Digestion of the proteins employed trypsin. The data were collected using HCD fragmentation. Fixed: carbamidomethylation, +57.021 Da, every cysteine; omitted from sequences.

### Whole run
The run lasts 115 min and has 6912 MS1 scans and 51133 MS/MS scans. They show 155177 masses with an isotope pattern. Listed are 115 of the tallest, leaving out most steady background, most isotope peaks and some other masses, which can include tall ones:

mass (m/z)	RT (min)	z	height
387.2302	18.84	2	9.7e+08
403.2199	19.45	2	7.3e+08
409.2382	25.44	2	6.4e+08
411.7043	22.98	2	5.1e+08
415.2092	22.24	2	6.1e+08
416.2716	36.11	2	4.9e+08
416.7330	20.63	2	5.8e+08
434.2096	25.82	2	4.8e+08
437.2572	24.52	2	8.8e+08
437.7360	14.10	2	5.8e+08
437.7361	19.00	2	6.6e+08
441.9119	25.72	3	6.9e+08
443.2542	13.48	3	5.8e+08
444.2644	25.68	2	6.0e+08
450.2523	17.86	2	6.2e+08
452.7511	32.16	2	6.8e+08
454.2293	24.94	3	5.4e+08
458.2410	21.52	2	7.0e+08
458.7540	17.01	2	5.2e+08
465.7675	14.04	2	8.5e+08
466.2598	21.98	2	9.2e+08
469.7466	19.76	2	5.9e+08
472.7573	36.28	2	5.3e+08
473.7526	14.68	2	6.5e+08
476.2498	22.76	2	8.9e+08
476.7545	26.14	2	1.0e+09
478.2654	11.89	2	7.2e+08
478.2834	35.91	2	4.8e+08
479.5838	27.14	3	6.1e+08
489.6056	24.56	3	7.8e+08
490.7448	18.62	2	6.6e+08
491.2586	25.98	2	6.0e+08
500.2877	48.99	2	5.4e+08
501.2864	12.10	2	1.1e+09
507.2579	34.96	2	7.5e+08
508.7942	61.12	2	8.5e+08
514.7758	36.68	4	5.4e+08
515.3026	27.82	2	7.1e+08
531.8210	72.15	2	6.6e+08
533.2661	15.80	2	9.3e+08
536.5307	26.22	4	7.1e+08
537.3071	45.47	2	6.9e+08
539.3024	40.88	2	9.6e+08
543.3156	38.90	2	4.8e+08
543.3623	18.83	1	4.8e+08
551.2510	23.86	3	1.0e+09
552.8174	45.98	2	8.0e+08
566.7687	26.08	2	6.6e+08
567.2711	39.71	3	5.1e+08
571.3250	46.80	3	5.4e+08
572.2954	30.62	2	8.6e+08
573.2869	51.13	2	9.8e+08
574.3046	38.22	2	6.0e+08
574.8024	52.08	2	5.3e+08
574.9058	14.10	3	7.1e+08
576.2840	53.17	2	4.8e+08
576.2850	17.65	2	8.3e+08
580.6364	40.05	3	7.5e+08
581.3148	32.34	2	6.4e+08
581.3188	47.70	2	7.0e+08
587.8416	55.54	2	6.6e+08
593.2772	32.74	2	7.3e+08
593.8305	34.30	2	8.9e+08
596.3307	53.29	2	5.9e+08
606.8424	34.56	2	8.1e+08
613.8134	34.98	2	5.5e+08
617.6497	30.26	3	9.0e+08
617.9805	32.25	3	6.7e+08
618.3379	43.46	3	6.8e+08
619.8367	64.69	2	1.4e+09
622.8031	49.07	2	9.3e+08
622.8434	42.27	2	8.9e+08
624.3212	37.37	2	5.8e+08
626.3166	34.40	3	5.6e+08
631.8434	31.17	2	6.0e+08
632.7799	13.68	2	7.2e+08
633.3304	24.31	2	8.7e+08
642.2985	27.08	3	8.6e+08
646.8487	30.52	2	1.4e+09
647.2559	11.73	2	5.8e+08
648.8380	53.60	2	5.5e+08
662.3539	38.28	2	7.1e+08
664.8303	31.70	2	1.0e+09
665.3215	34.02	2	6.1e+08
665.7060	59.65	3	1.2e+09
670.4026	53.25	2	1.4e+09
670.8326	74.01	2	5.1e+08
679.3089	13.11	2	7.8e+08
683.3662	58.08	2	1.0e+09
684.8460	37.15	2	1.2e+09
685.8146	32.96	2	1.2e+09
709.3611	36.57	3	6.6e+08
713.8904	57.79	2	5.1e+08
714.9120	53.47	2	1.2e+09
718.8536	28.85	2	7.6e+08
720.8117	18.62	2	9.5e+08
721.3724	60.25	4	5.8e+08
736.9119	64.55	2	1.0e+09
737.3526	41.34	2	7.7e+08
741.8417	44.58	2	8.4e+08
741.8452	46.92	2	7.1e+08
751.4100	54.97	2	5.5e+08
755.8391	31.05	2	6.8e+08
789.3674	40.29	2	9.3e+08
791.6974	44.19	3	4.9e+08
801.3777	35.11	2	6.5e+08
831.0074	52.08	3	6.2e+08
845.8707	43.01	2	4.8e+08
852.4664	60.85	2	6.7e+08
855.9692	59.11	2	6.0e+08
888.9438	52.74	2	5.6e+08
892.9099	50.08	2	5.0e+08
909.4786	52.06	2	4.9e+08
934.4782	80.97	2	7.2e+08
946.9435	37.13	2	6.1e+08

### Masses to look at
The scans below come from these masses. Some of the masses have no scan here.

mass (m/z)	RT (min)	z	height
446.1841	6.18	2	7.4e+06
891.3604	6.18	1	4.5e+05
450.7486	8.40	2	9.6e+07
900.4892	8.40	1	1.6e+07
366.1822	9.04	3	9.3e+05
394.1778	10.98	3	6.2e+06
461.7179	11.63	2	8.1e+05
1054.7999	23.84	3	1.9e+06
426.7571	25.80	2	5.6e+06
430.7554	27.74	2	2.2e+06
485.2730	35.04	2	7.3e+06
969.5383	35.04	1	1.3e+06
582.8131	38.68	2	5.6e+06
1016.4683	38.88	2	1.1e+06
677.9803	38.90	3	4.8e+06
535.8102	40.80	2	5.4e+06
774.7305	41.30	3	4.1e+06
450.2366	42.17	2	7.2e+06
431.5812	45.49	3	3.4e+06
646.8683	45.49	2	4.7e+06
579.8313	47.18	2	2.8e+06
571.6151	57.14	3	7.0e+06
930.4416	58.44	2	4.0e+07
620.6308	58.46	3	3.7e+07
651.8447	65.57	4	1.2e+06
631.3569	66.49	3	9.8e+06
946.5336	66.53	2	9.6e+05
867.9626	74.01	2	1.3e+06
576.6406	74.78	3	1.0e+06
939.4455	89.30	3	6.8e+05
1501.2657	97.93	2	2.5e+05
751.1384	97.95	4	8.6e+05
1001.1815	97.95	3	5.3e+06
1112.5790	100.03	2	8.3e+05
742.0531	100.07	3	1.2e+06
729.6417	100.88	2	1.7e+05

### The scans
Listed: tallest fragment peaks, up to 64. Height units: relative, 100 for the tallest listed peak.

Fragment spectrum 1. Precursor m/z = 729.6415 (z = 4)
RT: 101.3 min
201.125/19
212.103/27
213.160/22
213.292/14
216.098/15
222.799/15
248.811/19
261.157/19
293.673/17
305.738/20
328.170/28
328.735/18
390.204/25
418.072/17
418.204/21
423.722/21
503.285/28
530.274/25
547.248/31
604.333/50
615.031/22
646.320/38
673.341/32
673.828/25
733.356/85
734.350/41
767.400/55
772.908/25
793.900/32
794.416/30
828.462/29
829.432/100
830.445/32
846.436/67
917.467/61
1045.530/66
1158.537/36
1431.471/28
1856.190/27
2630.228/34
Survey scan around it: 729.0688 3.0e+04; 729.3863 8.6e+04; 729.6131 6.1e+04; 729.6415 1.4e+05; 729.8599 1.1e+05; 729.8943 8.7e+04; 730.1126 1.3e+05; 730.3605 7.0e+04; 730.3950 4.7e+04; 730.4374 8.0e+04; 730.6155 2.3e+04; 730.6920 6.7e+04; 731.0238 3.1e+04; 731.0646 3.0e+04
Marked peaks:
- int. LS, 201.125
- b2, 212.103
- int. VI, 213.160
- y3, 418.204
- y7^2, 423.722
- y4, 547.248
- y5, 646.320
- b12^2, 673.341
- y6, 733.356
- b14^2, 793.900
- b15^2, 829.432
- y7, 846.436
- y8, 917.467
- y9, 1045.530
- b10-17, 1158.537
Leading candidate: NPPIDEVIHCGLLQALVQALSVENER as its M+1 isotope
Assignment confidence: probable, 90%

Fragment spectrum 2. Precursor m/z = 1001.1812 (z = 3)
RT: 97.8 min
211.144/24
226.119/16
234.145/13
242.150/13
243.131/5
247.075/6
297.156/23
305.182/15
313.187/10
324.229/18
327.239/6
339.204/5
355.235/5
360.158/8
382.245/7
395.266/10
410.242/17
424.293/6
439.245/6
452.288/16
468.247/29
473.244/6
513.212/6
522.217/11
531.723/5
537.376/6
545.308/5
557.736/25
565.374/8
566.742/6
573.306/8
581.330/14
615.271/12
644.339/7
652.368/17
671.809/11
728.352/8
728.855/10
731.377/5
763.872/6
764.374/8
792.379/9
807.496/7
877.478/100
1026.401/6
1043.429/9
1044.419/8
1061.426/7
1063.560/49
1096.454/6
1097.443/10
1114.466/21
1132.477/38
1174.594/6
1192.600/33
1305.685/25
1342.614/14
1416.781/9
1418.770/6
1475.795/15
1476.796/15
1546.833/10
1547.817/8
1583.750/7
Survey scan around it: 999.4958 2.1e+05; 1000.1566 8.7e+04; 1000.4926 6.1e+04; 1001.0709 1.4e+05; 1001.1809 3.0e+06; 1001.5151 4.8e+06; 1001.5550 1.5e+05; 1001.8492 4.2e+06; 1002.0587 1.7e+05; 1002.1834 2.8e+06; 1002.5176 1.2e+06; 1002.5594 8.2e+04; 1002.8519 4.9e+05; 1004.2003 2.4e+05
Marked peaks:
- int. PI, 211.144
- int. PQ, 226.119
- y2, 234.145
- int. LAG, 242.150
- int. PQA, 297.156
- y3, 305.182
- b3, 313.187
- int. PIL, 324.229
- int. ILAG, 355.235
- int. APIL, 395.266
- int. PQAL, 410.242
- y8^2, 439.245
- int. PILAG, 452.288
- y4, 468.247
- int. PILAGL, 565.374
- int. PQALY, 573.306
- y5, 581.330
- y11-18^2, 644.339
- y6, 652.368
- y8, 877.478
- b10-18, 1043.429
- b10-17, 1044.419
- y9, 1063.560
- b11-18, 1114.466
- b11, 1132.477
- y10-18, 1174.594
- y10, 1192.600
- y11, 1305.685
- b13, 1342.614
- y12, 1418.770
- y13, 1475.795
- y13 M+1, 1476.796
- y14, 1546.833
- b16, 1583.750
Leading candidate: QAIDDDSSQTAPILAGLLEWPQALYASK
Assignment confidence: secure, 98%

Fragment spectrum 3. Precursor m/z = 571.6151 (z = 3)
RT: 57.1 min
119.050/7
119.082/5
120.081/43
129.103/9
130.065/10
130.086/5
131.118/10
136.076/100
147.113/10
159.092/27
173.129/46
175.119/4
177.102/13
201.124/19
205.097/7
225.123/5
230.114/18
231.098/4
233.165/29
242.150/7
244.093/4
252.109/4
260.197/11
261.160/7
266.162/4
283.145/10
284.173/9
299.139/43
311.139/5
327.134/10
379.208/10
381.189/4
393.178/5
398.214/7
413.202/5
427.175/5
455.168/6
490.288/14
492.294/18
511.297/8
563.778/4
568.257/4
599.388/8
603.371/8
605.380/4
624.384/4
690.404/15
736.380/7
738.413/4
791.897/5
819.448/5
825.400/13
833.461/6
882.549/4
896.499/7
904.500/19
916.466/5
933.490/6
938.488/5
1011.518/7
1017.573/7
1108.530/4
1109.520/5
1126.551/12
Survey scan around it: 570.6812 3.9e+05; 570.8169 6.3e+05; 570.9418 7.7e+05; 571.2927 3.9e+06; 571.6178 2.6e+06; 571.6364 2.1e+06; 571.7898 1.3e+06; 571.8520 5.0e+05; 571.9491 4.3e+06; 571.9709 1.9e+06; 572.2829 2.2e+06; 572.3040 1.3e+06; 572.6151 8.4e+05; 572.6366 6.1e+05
Marked peaks:
- imm F, 120.081
- y1-18, 129.103
- y1-17, 130.086
- imm Y, 136.076
- y1, 147.113
- y2-18, 266.162
- y2, 284.173
- a2, 299.139
- b2, 327.134
- y3-17, 381.189
- y3, 398.214
- y4, 511.297
- y10^2, 563.778
- y5, 624.384
- y8, 896.499
- y9, 1011.518
- y10-18, 1108.530
- y10-17, 1109.520
- y10, 1126.551
Leading candidate: YYFLDDGTNLLNHK
Assignment confidence: secure, 99%
Likely interfering peptide: LQMADHIANNILFGR, charge 3, m/z 571.64; its peaks: y1 175.119, b2 242.150, y3 379.208, y4 492.294, y5 605.380, y7 833.461, y8 904.500

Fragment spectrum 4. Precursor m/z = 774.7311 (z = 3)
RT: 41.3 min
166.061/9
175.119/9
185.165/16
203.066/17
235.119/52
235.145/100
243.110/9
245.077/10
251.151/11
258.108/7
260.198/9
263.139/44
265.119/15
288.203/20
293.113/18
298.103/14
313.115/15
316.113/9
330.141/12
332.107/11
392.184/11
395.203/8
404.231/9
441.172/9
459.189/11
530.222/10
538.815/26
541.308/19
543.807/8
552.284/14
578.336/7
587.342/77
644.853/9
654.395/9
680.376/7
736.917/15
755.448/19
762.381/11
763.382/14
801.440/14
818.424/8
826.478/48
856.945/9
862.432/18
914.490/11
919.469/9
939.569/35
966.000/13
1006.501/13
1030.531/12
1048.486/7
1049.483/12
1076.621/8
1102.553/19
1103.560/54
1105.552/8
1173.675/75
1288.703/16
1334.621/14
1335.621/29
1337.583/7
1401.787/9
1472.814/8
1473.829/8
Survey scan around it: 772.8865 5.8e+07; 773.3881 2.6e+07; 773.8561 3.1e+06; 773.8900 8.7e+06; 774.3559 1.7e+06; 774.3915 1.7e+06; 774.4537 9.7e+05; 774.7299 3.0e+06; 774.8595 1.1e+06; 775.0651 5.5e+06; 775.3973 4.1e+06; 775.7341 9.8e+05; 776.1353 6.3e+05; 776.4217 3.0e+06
Marked peaks:
- int. PH, 235.119
- a2, 235.145
- int. NQ, 243.110
- int. HL, 251.151
- int. QE, 258.108
- y2, 260.198
- b2, 263.139
- int. YE-28, 265.119
- int. YE, 293.113
- int. SNQ, 330.141
- b3, 392.184
- int. ISGH, 395.203
- y10^2, 538.815
- y5, 541.308
- y11-18^2, 578.336
- y11^2, 587.342
- y12^2, 644.853
- y6, 654.395
- y14^2, 736.917
- y7, 755.448
- y15^2, 801.440
- y8, 826.478
- y16-17^2, 856.945
- y9, 939.569
- y18^2, 966.000
- y19^2, 1030.531
- y10, 1076.621
- y11, 1173.675
- y12, 1288.703
- y13, 1401.787
- y14, 1472.814
- y14 M+1, 1473.829
Leading candidate: VYESNQEAIDPHLATISGHLK
Assignment confidence: secure, 99%

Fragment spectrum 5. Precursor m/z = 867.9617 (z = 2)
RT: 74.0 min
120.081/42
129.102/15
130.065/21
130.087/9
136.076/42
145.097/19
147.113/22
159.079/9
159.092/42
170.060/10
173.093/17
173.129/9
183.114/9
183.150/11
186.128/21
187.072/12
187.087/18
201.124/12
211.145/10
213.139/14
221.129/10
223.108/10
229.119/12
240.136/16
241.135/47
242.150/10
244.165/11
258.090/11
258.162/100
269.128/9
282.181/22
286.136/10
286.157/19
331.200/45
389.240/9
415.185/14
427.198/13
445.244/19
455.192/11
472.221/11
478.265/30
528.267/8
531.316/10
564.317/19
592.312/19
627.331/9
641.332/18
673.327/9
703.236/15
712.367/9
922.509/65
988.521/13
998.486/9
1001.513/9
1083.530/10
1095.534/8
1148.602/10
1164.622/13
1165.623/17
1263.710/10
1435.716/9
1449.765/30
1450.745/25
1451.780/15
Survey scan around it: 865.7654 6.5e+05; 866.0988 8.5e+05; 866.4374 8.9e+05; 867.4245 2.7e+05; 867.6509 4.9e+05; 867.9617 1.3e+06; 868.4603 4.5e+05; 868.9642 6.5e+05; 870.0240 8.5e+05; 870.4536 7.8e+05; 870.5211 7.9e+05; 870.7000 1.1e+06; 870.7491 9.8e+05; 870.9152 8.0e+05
Marked peaks:
- imm F, 120.081
- y1-18, 129.102
- y1-17, 130.087
- imm Y, 136.076
- y1, 147.113
- imm W, 159.092
- int. IP-28, 183.150
- int. GE, 187.072
- int. EV-28, 201.124
- int. IP, 211.145
- int. EV, 229.119
- a2, 258.162
- int. PLA, 282.181
- b2, 286.157
- y3, 331.200
- int. GEVE, 415.185
- int. PLAY, 445.244
- b4, 472.221
- y4, 478.265
- int. PLAYF, 592.312
- y5, 641.332
- y6, 712.367
- y8, 922.509
- y10, 1164.622
- y10 M+1, 1165.623
- y11, 1263.710
- y13, 1449.765
Leading candidate: WVGEVEIPLAYFPSK
Assignment confidence: secure, 99%

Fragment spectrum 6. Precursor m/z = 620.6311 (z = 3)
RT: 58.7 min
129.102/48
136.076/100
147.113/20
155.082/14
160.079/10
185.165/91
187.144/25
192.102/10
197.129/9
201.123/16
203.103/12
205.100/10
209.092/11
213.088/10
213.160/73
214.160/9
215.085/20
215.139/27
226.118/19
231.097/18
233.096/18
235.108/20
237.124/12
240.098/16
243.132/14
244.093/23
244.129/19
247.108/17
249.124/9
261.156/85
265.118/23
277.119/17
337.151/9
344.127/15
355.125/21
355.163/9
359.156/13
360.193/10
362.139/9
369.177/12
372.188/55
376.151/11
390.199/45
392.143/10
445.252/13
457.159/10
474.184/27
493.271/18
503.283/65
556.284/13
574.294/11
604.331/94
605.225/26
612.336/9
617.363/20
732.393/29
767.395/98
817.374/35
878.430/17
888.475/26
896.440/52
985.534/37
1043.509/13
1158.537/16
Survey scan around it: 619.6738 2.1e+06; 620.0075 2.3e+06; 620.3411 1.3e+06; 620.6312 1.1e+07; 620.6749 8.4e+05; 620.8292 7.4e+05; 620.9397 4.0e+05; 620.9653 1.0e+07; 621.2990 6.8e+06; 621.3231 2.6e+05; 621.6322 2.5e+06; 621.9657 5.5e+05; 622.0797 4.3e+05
Marked peaks:
- y1-18, 129.102
- imm Y, 136.076
- y1, 147.113
- a2, 185.165
- int. TL-28, 187.144
- int. TL-18, 197.129
- int. TE-28, 203.103
- int. MT-28, 205.100
- int. TE-18, 213.088
- b2, 213.160
- int. MT-18, 215.085
- int. TL, 215.139
- int. TE, 231.097
- int. MT, 233.096
- int. YT-28, 237.124
- int. QD, 244.093
- y2-17, 244.129
- int. YT-18, 247.108
- int. FE-28, 249.124
- y2, 261.156
- int. YT, 265.118
- int. FE, 277.119
- int. MTE-18, 344.127
- int. TEQ, 359.156
- int. MTE, 362.139
- y3-18, 372.188
- y3, 390.199
- int. DFE, 392.143
- b4, 445.252
- int. TEQD, 474.184
- y4, 503.283
- b5-18, 556.284
- b5, 574.294
- y5, 604.331
- y6, 767.395
- b7, 817.374
- y7-18, 878.430
- y7, 896.440
- y8, 1043.509
- y9, 1158.537
Leading candidate: VLMTEQDFEYTLENK
Assignment confidence: secure, 99%

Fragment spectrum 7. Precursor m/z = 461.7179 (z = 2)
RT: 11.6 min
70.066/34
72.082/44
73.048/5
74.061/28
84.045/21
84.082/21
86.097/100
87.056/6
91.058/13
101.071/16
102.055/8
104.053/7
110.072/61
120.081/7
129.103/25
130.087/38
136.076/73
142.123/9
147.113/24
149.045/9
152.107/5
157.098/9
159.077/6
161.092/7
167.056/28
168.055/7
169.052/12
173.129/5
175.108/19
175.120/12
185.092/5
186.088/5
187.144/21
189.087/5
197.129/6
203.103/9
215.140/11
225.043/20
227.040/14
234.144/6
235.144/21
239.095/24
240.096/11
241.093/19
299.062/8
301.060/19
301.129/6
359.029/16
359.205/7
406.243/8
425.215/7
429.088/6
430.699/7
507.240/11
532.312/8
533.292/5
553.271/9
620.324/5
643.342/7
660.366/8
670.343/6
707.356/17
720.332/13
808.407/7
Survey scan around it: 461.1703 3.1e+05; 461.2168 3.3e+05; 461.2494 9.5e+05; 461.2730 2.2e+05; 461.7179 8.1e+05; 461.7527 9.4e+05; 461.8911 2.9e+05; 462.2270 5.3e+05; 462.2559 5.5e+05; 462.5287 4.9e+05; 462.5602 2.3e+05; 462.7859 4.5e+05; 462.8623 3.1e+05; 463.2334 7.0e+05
Marked peaks: no assignments
Leading candidate: no confident match

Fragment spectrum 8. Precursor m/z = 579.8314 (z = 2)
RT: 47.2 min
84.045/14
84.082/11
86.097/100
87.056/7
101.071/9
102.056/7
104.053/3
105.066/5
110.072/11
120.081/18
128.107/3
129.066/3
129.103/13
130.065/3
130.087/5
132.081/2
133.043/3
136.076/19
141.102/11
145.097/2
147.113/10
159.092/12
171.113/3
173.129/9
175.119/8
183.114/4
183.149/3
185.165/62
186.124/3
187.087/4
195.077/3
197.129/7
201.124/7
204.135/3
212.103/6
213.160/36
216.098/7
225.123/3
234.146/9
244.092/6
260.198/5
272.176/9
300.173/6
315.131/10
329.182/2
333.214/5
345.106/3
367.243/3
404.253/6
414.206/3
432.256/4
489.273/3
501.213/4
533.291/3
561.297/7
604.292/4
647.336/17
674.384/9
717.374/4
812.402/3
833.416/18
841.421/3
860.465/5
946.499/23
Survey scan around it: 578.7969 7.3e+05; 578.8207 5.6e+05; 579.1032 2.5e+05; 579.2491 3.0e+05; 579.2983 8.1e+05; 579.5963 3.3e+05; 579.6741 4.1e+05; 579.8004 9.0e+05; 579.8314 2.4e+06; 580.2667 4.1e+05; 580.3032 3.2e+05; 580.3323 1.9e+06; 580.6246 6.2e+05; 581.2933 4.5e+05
Marked peaks:
- imm E-18, 84.045
- imm K-17, 84.082
- imm L/I, 86.097
- imm N, 87.056
- imm E, 102.056
- y1-18, 129.103
- y1-17, 130.087
- y1, 147.113
- imm W, 159.092
- int. AV, 171.113
- a2, 185.165
- b2, 213.160
- int. NE-28, 216.098
- y2, 234.146
- int. NE, 244.092
- int. LW-28, 272.176
- int. LW, 300.173
- int. NEA, 315.131
- y3, 333.214
- y4, 404.253
- int. WNEA, 501.213
- y5, 533.291
- y6, 647.336
- y7, 833.416
- y8, 946.499
Leading candidate: LVLWNEAVSK
Assignment confidence: secure, 99%

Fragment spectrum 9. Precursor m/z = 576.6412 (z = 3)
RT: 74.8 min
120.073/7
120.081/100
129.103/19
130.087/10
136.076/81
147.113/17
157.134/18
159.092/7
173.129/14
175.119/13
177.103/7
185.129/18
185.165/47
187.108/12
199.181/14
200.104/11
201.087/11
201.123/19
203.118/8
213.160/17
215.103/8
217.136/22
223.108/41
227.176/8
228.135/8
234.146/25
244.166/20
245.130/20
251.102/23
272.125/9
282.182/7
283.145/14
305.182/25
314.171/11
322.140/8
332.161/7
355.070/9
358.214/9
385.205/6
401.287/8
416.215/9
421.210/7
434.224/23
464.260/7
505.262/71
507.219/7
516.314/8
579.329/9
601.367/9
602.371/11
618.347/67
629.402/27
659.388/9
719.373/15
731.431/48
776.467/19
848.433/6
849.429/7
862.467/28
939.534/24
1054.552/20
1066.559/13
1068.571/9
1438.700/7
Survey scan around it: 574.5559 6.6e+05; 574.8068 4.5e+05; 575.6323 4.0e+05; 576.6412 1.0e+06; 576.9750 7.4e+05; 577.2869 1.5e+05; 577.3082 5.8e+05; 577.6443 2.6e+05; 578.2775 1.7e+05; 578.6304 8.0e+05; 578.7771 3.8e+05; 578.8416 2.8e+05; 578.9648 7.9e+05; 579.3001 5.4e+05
Marked peaks:
- imm F, 120.081
- y1-18, 129.103
- y1-17, 130.087
- imm Y, 136.076
- y1, 147.113
- int. LA-28, 157.134
- int. LA, 185.129
- a2, 185.165
- int. VS, 187.108
- int. LL-28, 199.181
- int. AQ, 200.104
- int. AE, 201.087
- b2, 213.160
- int. ML-28, 217.136
- int. SY-28, 223.108
- int. LL, 227.176
- y2, 234.146
- int. ML, 245.130
- int. SY, 251.102
- int. AEA, 272.125
- b3-18, 282.182
- y3, 305.182
- int. LAE, 314.171
- int. SYA, 322.140
- int. MLL, 358.214
- y4-18, 416.215
- int. VSYA, 421.210
- y4, 434.224
- y5, 505.262
- y6, 618.347
- b7, 719.373
- y7, 731.431
- b8-18, 848.433
- b8-18 M+1, 849.429
- y8, 862.467
- y10, 1066.559
Leading candidate: IVSYAQGFMLLAEASK
Assignment confidence: secure, 99%

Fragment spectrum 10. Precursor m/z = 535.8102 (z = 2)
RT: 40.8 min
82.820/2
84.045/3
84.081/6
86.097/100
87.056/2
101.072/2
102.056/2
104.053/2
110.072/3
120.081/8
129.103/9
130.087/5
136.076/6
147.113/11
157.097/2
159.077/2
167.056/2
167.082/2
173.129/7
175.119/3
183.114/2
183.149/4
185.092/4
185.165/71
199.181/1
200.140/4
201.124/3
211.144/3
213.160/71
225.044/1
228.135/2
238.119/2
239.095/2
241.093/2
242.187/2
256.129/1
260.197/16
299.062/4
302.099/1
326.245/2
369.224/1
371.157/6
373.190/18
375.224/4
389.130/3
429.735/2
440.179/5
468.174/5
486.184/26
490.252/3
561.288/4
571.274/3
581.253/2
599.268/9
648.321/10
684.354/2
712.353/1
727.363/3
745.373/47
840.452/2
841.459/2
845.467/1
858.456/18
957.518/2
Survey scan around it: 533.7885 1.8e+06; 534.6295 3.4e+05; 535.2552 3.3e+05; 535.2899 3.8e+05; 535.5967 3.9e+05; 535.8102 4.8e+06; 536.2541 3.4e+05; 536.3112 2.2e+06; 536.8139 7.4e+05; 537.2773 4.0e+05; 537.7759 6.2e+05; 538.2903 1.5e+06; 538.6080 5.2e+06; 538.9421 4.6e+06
Marked peaks:
- imm K-17, 84.081
- imm L/I, 86.097
- y1-18, 129.103
- y1-17, 130.087
- y1, 147.113
- int. PS-28, 157.097
- int. SA, 159.077
- int. PS-18, 167.082
- int. LP-28, 183.149
- int. PS, 185.092
- a2, 185.165
- int. LP, 211.144
- b2, 213.160
- int. PSA-18, 238.119
- y2-18, 242.187
- int. PSA, 256.129
- y2, 260.197
- int. ADD, 302.099
- b3, 326.245
- int. PSAD, 371.157
- y7^2, 373.190
- y3, 375.224
- int. SADD, 389.130
- y8^2, 429.735
- int. PSADD, 486.184
- y4, 490.252
- y5, 561.288
- int. PSADDI, 599.268
- y6, 648.321
- y7-18, 727.363
- y7, 745.373
- y8-18, 840.452
- y8, 858.456
- y9, 957.518
Leading candidate: IVLPSADDIK
Assignment confidence: secure, 99%

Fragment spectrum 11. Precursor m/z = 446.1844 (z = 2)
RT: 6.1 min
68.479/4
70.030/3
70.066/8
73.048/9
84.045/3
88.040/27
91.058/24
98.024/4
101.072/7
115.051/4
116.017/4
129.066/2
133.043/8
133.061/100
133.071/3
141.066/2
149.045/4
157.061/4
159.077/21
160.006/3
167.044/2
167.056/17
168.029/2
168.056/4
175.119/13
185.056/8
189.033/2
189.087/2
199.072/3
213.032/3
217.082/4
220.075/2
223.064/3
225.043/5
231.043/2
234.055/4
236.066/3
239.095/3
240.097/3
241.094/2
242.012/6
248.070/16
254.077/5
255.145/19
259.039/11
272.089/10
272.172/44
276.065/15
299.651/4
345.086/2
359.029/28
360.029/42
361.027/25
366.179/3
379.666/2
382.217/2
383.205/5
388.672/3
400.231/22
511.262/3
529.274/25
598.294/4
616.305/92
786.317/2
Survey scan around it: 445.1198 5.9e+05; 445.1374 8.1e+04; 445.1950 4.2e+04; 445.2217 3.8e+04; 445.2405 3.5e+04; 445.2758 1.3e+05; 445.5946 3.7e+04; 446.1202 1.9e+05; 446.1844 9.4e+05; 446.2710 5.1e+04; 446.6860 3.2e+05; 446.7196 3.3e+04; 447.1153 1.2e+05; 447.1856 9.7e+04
Marked peaks:
- imm P, 70.066
- imm E-18, 84.045
- a1, 88.040
- imm Q, 101.072
- imm C(cam), 133.043
- y1, 175.119
- int. SE-28, 189.087
- int. SE-18, 199.072
- int. SE, 217.082
- a2, 248.070
- y2-17, 255.145
- y2, 272.172
- b2, 276.065
- y5-18^2, 299.651
- b3-18, 345.086
- y6-18^2, 379.666
- y3-18, 382.217
- y3-17, 383.205
- y6^2, 388.672
- y3, 400.231
- y4-18, 511.262
- y4, 529.274
- y5-18, 598.294
- y5, 616.305
Leading candidate: DCSEQPR
Assignment confidence: secure, 99%

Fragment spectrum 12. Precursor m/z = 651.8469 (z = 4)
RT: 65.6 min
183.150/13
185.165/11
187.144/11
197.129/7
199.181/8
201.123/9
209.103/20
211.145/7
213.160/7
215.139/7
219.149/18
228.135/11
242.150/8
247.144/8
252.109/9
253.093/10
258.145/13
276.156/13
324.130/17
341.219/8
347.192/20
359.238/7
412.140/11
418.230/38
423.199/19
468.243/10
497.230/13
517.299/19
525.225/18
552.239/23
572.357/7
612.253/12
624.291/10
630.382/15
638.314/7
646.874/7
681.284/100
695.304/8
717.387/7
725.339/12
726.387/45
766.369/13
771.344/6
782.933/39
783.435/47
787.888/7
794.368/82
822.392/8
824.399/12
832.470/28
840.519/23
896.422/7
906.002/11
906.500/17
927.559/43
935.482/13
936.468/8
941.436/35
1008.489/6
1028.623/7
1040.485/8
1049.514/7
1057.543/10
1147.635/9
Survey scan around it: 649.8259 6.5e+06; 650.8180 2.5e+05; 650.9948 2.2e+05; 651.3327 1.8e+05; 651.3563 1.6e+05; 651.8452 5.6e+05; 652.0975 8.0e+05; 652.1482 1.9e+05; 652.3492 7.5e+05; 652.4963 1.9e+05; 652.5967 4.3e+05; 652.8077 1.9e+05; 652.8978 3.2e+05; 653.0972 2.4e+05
Marked peaks:
- int. PI-28, 183.150
- int. VL-28, 185.165
- int. IS, 201.123
- b2, 209.103
- int. PI, 211.145
- int. VL, 213.160
- int. FV-28, 219.149
- int. VAA, 242.150
- int. FV, 247.144
- int. GGH, 252.109
- int. HD, 253.093
- y2-18, 258.145
- y2, 276.156
- b3, 324.130
- y3, 347.192
- int. CGGH, 412.140
- y4, 418.230
- b4, 423.199
- y5, 517.299
- b5, 552.239
- y6, 630.382
- b6, 681.284
- y14-18^2, 717.387
- y14^2, 726.387
- a7, 766.369
- y15^2, 782.933
- y15^2 M+1, 783.435
- b7, 794.368
- y16^2, 832.470
- y8, 840.519
- y17^2, 906.002
- y17^2 M+1, 906.500
- y9, 927.559
- b8, 941.436
Leading candidate: AHDVEEIFVLCGGHISPILVAAEK
Assignment confidence: secure, 99%

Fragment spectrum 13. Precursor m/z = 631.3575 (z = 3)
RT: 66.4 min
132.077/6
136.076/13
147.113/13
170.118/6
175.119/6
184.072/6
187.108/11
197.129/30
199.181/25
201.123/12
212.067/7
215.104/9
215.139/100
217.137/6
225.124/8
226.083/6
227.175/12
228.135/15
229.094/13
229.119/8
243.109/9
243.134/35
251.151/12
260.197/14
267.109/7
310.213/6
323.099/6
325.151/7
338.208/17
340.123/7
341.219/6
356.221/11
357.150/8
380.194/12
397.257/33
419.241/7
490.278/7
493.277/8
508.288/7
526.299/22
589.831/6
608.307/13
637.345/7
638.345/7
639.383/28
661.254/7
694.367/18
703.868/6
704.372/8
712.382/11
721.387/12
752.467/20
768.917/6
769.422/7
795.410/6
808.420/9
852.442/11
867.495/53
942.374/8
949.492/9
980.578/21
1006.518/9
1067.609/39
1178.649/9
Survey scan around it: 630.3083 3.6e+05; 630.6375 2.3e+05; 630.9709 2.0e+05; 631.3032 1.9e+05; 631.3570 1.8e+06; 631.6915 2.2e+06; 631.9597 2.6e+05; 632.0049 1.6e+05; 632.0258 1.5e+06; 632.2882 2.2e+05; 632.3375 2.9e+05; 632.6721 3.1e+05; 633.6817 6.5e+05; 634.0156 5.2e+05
Marked peaks:
- y1, 147.113
- int. II-28, 199.181
- int. SI, 201.123
- a2, 215.139
- b2-18, 225.124
- int. II, 227.175
- int. LN, 228.135
- int. NN, 229.094
- int. ID, 229.119
- int. NQ, 243.109
- b2, 243.134
- int. HL, 251.151
- y2, 260.197
- int. EH, 267.109
- b3-18, 338.208
- int. ILN, 341.219
- b3, 356.221
- int. NNQ, 357.150
- int. LEH, 380.194
- y3, 397.257
- int. ILEH, 493.277
- y4-18, 508.288
- y4, 526.299
- y10-17^2, 589.831
- y5, 639.383
- y12-17^2, 703.868
- y12-17^2 M+1, 704.372
- y12^2, 712.382
- y6, 752.467
- y13^2, 768.917
- y13^2 M+1, 769.422
- b7-17, 808.420
- y7, 867.495
- y8, 980.578
- y9, 1067.609
- y10-17, 1178.649
Leading candidate: EIILNNQSIDILEHLK
Assignment confidence: secure, 99%

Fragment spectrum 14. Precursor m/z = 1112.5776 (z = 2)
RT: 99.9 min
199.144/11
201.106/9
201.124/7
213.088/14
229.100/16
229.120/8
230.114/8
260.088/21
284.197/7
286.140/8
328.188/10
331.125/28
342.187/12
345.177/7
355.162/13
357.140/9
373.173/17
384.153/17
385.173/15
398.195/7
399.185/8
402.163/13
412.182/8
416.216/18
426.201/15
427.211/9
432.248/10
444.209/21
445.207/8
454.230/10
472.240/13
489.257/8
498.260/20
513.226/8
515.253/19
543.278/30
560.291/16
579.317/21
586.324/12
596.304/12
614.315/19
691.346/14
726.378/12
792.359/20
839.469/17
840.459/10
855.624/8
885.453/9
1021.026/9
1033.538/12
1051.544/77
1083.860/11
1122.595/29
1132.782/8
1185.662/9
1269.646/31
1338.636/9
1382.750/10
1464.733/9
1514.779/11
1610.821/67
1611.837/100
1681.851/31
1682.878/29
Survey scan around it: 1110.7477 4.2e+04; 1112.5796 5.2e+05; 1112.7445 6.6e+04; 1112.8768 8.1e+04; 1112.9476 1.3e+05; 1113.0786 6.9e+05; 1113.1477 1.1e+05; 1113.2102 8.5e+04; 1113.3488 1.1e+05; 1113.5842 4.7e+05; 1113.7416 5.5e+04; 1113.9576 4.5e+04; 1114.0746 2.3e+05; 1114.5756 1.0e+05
Marked peaks:
- int. PM-28, 201.106
- int. DL-28, 201.124
- int. PD, 213.088
- int. PM, 229.100
- int. DL, 229.120
- int. SGD, 260.088
- int. LVA, 284.197
- int. GDL, 286.140
- int. DLV, 328.188
- b4, 331.125
- int. PML, 342.187
- int. SGDL, 373.173
- a5, 416.216
- b5-18, 426.201
- y4, 432.248
- b5, 444.209
- int. PMLF, 489.257
- b6, 543.278
- int. PMLFA, 560.291
- y5, 579.317
- a7, 586.324
- b7-18, 596.304
- b7, 614.315
- y6, 726.378
- y7, 839.469
- y19^2, 1033.538
- y9, 1051.544
- y10, 1122.595
- y11, 1269.646
- y12, 1382.750
- y14, 1610.821
- y14 M+1, 1611.837
- y15, 1681.851
Leading candidate: ASGDLVAPMLFAPDLFFGDLK
Assignment confidence: secure, 99%

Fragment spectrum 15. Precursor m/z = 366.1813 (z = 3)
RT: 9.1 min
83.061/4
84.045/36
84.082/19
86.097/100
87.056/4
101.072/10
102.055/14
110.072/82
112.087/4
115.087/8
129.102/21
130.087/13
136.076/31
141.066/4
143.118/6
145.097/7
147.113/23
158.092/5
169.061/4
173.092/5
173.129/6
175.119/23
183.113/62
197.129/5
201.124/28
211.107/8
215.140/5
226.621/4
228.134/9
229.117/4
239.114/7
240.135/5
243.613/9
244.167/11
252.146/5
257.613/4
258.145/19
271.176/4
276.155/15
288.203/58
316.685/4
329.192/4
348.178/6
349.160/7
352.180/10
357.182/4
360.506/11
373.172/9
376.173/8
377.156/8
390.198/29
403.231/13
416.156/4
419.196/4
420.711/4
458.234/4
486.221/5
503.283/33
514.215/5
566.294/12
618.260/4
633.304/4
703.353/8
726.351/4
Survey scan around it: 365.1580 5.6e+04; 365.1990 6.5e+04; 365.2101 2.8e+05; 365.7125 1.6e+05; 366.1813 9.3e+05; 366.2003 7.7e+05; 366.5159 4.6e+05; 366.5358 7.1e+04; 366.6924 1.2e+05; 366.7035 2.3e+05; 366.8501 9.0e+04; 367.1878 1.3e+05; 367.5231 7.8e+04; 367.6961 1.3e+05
Marked peaks:
- imm Q-17, 84.045
- imm L/I, 86.097
- a1, 101.072
- imm H, 110.072
- imm R-17, 112.087
- imm Y, 136.076
- a2, 158.092
- b2-17, 169.061
- y1, 175.119
- int. DL-28, 201.124
- int. DL, 229.117
- b3-18, 239.114
- b5-17^2, 257.613
- y2-17, 271.176
- y2, 288.203
- y5^2, 352.180
- precursor-17^3, 360.506
- b4-18, 376.173
- b4-17, 377.156
- y3, 403.231
- int. HYD, 416.156
- y6^2, 420.711
- b5-17, 514.215
- y4, 566.294
- y5, 703.353
Leading candidate: QGAHHYDLR
Assignment confidence: secure, 99%

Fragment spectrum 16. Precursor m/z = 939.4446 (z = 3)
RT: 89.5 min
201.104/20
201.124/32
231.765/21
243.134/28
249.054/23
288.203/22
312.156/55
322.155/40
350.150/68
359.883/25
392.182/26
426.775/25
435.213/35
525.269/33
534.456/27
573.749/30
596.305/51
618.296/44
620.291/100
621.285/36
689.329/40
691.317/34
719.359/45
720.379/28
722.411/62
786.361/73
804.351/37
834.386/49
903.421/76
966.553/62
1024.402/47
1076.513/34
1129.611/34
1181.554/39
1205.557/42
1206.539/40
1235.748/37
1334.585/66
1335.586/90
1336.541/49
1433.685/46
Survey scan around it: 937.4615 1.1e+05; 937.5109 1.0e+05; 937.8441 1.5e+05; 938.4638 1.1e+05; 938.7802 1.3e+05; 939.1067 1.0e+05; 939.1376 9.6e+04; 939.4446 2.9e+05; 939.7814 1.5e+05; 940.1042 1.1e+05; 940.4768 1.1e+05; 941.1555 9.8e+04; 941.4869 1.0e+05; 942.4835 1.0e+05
Marked peaks: no assignments
Leading candidate: none found

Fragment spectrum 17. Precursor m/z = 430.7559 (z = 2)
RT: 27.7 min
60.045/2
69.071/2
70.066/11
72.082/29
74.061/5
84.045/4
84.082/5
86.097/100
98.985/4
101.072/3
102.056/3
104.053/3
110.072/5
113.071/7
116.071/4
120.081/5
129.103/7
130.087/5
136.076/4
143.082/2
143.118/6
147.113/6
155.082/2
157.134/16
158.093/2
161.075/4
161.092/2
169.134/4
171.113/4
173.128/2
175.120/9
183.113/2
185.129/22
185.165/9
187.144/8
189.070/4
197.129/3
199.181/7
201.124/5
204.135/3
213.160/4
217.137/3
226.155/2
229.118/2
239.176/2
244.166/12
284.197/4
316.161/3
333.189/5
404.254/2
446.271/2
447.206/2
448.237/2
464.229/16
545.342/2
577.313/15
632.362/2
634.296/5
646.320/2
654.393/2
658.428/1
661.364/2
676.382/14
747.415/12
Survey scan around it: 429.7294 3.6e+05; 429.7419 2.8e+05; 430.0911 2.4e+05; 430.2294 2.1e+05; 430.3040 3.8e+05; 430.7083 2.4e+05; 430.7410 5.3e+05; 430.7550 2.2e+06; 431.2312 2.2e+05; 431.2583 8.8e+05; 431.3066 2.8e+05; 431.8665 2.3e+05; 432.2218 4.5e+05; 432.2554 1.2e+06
Marked peaks:
- imm V, 72.082
- imm T, 74.061
- imm L/I, 86.097
- imm M, 104.053
- int. AV-28, 143.118
- a2, 157.134
- y1-17, 158.093
- int. MG-28, 161.075
- int. AV, 171.113
- y1, 175.120
- b2, 185.129
- int. VI-28, 185.165
- int. MG, 189.070
- int. VI, 213.160
- b3, 284.197
- y3-17, 316.161
- y3, 333.189
- y4-17, 447.206
- y4, 464.229
- y5, 577.313
- y6, 676.382
- y7, 747.415
Leading candidate: IAVIMGTR
Assignment confidence: secure, 99%

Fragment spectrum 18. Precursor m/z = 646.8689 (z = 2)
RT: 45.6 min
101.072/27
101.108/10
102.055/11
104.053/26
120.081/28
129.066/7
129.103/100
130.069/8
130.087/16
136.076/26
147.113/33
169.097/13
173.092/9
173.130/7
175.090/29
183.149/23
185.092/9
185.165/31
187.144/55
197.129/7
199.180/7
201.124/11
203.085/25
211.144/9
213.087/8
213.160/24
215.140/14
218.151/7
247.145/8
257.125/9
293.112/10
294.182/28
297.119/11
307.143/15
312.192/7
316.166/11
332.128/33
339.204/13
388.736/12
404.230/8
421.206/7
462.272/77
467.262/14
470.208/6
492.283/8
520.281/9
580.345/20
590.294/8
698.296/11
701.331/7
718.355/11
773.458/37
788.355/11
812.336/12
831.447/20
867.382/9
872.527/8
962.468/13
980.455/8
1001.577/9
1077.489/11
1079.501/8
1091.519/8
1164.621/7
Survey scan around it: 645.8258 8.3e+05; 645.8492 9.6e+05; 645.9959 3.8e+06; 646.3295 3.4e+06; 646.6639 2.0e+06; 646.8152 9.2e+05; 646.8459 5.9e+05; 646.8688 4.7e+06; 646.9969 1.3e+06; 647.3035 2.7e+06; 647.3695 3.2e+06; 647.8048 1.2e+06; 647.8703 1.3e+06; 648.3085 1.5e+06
Marked peaks:
- a1, 101.108
- imm E, 102.055
- imm F, 120.081
- y1-18, 129.103
- y1-17, 130.087
- imm Y, 136.076
- y1, 147.113
- y2, 294.182
- int. PTI, 312.192
- int. PAF, 316.166
- b3, 421.206
- y4, 462.272
- y9-18^2, 492.283
- b4, 520.281
- y7, 773.458
- b7, 831.447
- y8, 872.527
- y9, 1001.577
- y10, 1164.621
Leading candidate: KYEVPTIPAFK
Assignment confidence: secure, 99%

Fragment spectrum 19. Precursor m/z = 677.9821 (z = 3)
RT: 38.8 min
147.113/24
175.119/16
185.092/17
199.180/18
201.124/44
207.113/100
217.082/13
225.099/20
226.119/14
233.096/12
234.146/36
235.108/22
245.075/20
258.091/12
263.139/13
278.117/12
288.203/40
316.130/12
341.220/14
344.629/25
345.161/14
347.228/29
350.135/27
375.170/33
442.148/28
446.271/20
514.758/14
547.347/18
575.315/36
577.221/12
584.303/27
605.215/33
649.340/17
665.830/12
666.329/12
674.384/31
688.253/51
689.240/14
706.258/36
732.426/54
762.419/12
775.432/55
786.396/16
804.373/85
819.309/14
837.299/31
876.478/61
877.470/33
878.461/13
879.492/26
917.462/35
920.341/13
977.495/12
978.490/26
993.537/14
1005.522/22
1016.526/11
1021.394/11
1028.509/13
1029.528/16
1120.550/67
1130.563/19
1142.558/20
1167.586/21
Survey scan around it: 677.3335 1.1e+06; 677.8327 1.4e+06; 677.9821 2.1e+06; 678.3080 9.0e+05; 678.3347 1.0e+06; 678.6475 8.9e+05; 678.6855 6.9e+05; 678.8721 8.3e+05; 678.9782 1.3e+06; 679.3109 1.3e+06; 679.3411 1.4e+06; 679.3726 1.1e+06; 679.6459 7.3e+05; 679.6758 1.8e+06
Marked peaks:
- y1, 147.113
- b2, 225.099
- y2, 234.146
- b6-18^2, 344.629
- y3, 347.228
- b4, 442.148
- y5, 547.347
- b10^2, 577.221
- b5, 605.215
- b6-18, 688.253
- b6, 706.258
- y7, 732.426
- b7, 837.299
- y8, 879.492
- b8-18, 920.341
- y9, 993.537
- b9-18, 1021.394
Leading candidate: HSGCYTMTTNFGQTVISK
Assignment confidence: secure, 99%

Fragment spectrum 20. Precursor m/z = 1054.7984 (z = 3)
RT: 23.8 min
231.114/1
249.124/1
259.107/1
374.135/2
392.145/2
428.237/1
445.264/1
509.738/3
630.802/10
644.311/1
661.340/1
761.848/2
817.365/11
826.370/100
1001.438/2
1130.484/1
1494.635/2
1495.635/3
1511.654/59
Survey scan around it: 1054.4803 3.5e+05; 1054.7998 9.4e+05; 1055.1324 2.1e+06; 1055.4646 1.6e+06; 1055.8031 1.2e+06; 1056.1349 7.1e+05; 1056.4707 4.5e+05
Marked peaks: no assignments
Leading candidate: unassigned

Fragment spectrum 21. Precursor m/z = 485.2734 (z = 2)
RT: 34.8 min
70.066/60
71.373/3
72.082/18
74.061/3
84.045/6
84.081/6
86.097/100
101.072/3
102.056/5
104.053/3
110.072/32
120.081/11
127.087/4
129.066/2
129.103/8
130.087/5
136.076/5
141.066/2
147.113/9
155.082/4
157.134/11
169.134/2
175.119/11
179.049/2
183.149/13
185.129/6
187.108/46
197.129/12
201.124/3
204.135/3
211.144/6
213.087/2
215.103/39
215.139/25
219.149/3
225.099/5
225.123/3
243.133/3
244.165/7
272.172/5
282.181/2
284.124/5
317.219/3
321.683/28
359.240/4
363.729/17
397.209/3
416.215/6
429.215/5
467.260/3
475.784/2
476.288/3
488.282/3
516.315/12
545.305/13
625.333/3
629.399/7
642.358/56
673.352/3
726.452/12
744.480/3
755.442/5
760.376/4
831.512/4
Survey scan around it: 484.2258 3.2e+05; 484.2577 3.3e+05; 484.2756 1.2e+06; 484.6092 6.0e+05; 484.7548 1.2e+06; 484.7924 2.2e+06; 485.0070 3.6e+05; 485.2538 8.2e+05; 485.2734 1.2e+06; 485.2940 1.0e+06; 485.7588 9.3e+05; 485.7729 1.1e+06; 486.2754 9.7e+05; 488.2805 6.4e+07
Marked peaks:
- imm P, 70.066
- imm V, 72.082
- imm E-18, 84.045
- imm L/I, 86.097
- imm E, 102.056
- int. PG-28, 127.087
- int. PG, 155.082
- int. LA-28, 157.134
- y1, 175.119
- int. LP-28, 183.149
- int. LA, 185.129
- a2, 187.108
- int. LP, 211.144
- b2, 215.103
- int. PGE, 284.124
- y6^2, 321.683
- y3, 359.240
- int. LPGE, 397.209
- y4, 488.282
- y5, 545.305
- y6-17, 625.333
- y6, 642.358
- y7, 755.442
Leading candidate: DVLPGELAR
Assignment confidence: secure, 99%
Likely interfering peptide: ELPLAQGIK, charge 2, m/z 484.79; its peaks: y1 147.113, b2 243.133, y3 317.219, y5 516.315, y6 629.399, y7 726.452

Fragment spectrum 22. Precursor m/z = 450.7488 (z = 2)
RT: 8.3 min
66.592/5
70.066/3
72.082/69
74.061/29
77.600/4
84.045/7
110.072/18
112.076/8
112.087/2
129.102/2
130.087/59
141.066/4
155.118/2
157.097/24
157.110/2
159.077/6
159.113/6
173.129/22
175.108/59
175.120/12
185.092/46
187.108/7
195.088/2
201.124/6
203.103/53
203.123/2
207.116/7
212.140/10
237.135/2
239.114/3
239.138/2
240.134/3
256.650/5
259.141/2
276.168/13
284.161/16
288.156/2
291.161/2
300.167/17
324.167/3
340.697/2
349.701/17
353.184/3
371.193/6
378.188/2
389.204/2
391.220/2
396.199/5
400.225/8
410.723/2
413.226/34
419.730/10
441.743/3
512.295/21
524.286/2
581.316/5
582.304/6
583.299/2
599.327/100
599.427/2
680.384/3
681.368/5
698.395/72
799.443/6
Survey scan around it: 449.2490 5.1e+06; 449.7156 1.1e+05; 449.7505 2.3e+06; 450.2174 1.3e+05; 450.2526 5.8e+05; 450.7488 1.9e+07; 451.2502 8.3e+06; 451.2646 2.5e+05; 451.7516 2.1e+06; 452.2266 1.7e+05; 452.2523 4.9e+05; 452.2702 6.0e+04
Marked peaks:
- imm V, 72.082
- a1, 74.061
- imm H, 110.072
- imm R-17, 112.087
- y1-18, 157.110
- int. VS-28, 159.113
- int. TV-28, 173.129
- a2, 175.108
- y1, 175.120
- b2-18, 185.092
- int. VS, 187.108
- int. TV, 201.124
- b2, 203.103
- int. VH, 237.135
- int. HT, 239.114
- y4^2, 256.650
- y2-17, 259.141
- y2, 276.168
- b3-18, 284.161
- int. TVS, 288.156
- y5-18^2, 291.161
- y5^2, 300.167
- int. SVH, 324.167
- y6-18^2, 340.697
- y6^2, 349.701
- b4-18, 371.193
- b4, 389.204
- y7-18^2, 391.220
- y3-17, 396.199
- y7^2, 400.225
- y3, 413.226
- precursor-18^2, 441.743
- y4, 512.295
- y5-18, 581.316
- y5-17, 582.304
- y5, 599.327
- y6-18, 680.384
- y6-17, 681.368
- y6, 698.395
- y7, 799.443
Leading candidate: TTVSVHTR
Assignment confidence: secure, 99%

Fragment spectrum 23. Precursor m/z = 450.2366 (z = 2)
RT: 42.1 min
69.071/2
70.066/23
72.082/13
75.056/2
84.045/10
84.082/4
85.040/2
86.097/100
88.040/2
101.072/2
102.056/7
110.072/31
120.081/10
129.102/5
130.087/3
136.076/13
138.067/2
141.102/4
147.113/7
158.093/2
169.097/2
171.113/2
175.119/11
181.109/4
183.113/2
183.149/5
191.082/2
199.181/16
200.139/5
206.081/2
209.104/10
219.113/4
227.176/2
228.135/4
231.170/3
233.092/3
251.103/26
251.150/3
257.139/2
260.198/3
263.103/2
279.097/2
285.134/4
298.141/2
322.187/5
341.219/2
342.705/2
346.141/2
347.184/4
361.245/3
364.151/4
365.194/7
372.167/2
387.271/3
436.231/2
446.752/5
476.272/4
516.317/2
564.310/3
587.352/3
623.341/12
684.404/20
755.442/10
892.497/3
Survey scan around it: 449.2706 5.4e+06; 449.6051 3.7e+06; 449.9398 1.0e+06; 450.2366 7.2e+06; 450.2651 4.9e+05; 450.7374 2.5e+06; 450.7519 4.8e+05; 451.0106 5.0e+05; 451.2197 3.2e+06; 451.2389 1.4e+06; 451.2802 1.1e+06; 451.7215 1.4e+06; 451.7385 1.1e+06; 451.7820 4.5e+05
Marked peaks: no assignments
Leading candidate: unassigned

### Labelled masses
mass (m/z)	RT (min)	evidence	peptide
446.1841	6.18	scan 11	DCSEQPR
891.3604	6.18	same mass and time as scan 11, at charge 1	DCSEQPR
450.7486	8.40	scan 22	TTVSVHTR
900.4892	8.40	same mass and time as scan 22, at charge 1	TTVSVHTR
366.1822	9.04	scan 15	QGAHHYDLR
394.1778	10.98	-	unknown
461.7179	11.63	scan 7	unknown
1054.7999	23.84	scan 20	unknown
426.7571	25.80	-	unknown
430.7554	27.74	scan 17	IAVIMGTR
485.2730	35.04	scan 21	DVLPGELAR
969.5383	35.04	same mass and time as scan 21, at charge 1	DVLPGELAR
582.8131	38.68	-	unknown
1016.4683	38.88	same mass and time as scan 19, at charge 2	HSGCYTMTTNFGQTVISK
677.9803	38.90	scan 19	HSGCYTMTTNFGQTVISK
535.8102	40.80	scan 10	IVLPSADDIK
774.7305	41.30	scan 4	VYESNQEAIDPHLATISGHLK
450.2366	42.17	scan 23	unknown
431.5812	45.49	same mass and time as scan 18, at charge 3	KYEVPTIPAFK
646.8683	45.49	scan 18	KYEVPTIPAFK
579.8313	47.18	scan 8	LVLWNEAVSK
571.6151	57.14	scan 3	YYFLDDGTNLLNHK
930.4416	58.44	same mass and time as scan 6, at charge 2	VLMTEQDFEYTLENK
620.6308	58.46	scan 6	VLMTEQDFEYTLENK
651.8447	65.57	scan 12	AHDVEEIFVLCGGHISPILVAAEK
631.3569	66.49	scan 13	EIILNNQSIDILEHLK
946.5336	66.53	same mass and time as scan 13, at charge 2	EIILNNQSIDILEHLK
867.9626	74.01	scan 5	WVGEVEIPLAYFPSK
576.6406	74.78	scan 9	IVSYAQGFMLLAEASK
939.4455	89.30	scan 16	unknown
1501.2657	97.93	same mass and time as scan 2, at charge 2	QAIDDDSSQTAPILAGLLEWPQALYASK
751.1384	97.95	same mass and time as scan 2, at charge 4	QAIDDDSSQTAPILAGLLEWPQALYASK
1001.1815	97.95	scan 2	QAIDDDSSQTAPILAGLLEWPQALYASK
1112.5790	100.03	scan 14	ASGDLVAPMLFAPDLFFGDLK
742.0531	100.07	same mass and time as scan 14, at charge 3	ASGDLVAPMLFAPDLFFGDLK
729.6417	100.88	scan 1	NPPIDEVIHCGLLQALVQALSVENER as its M+1 isotope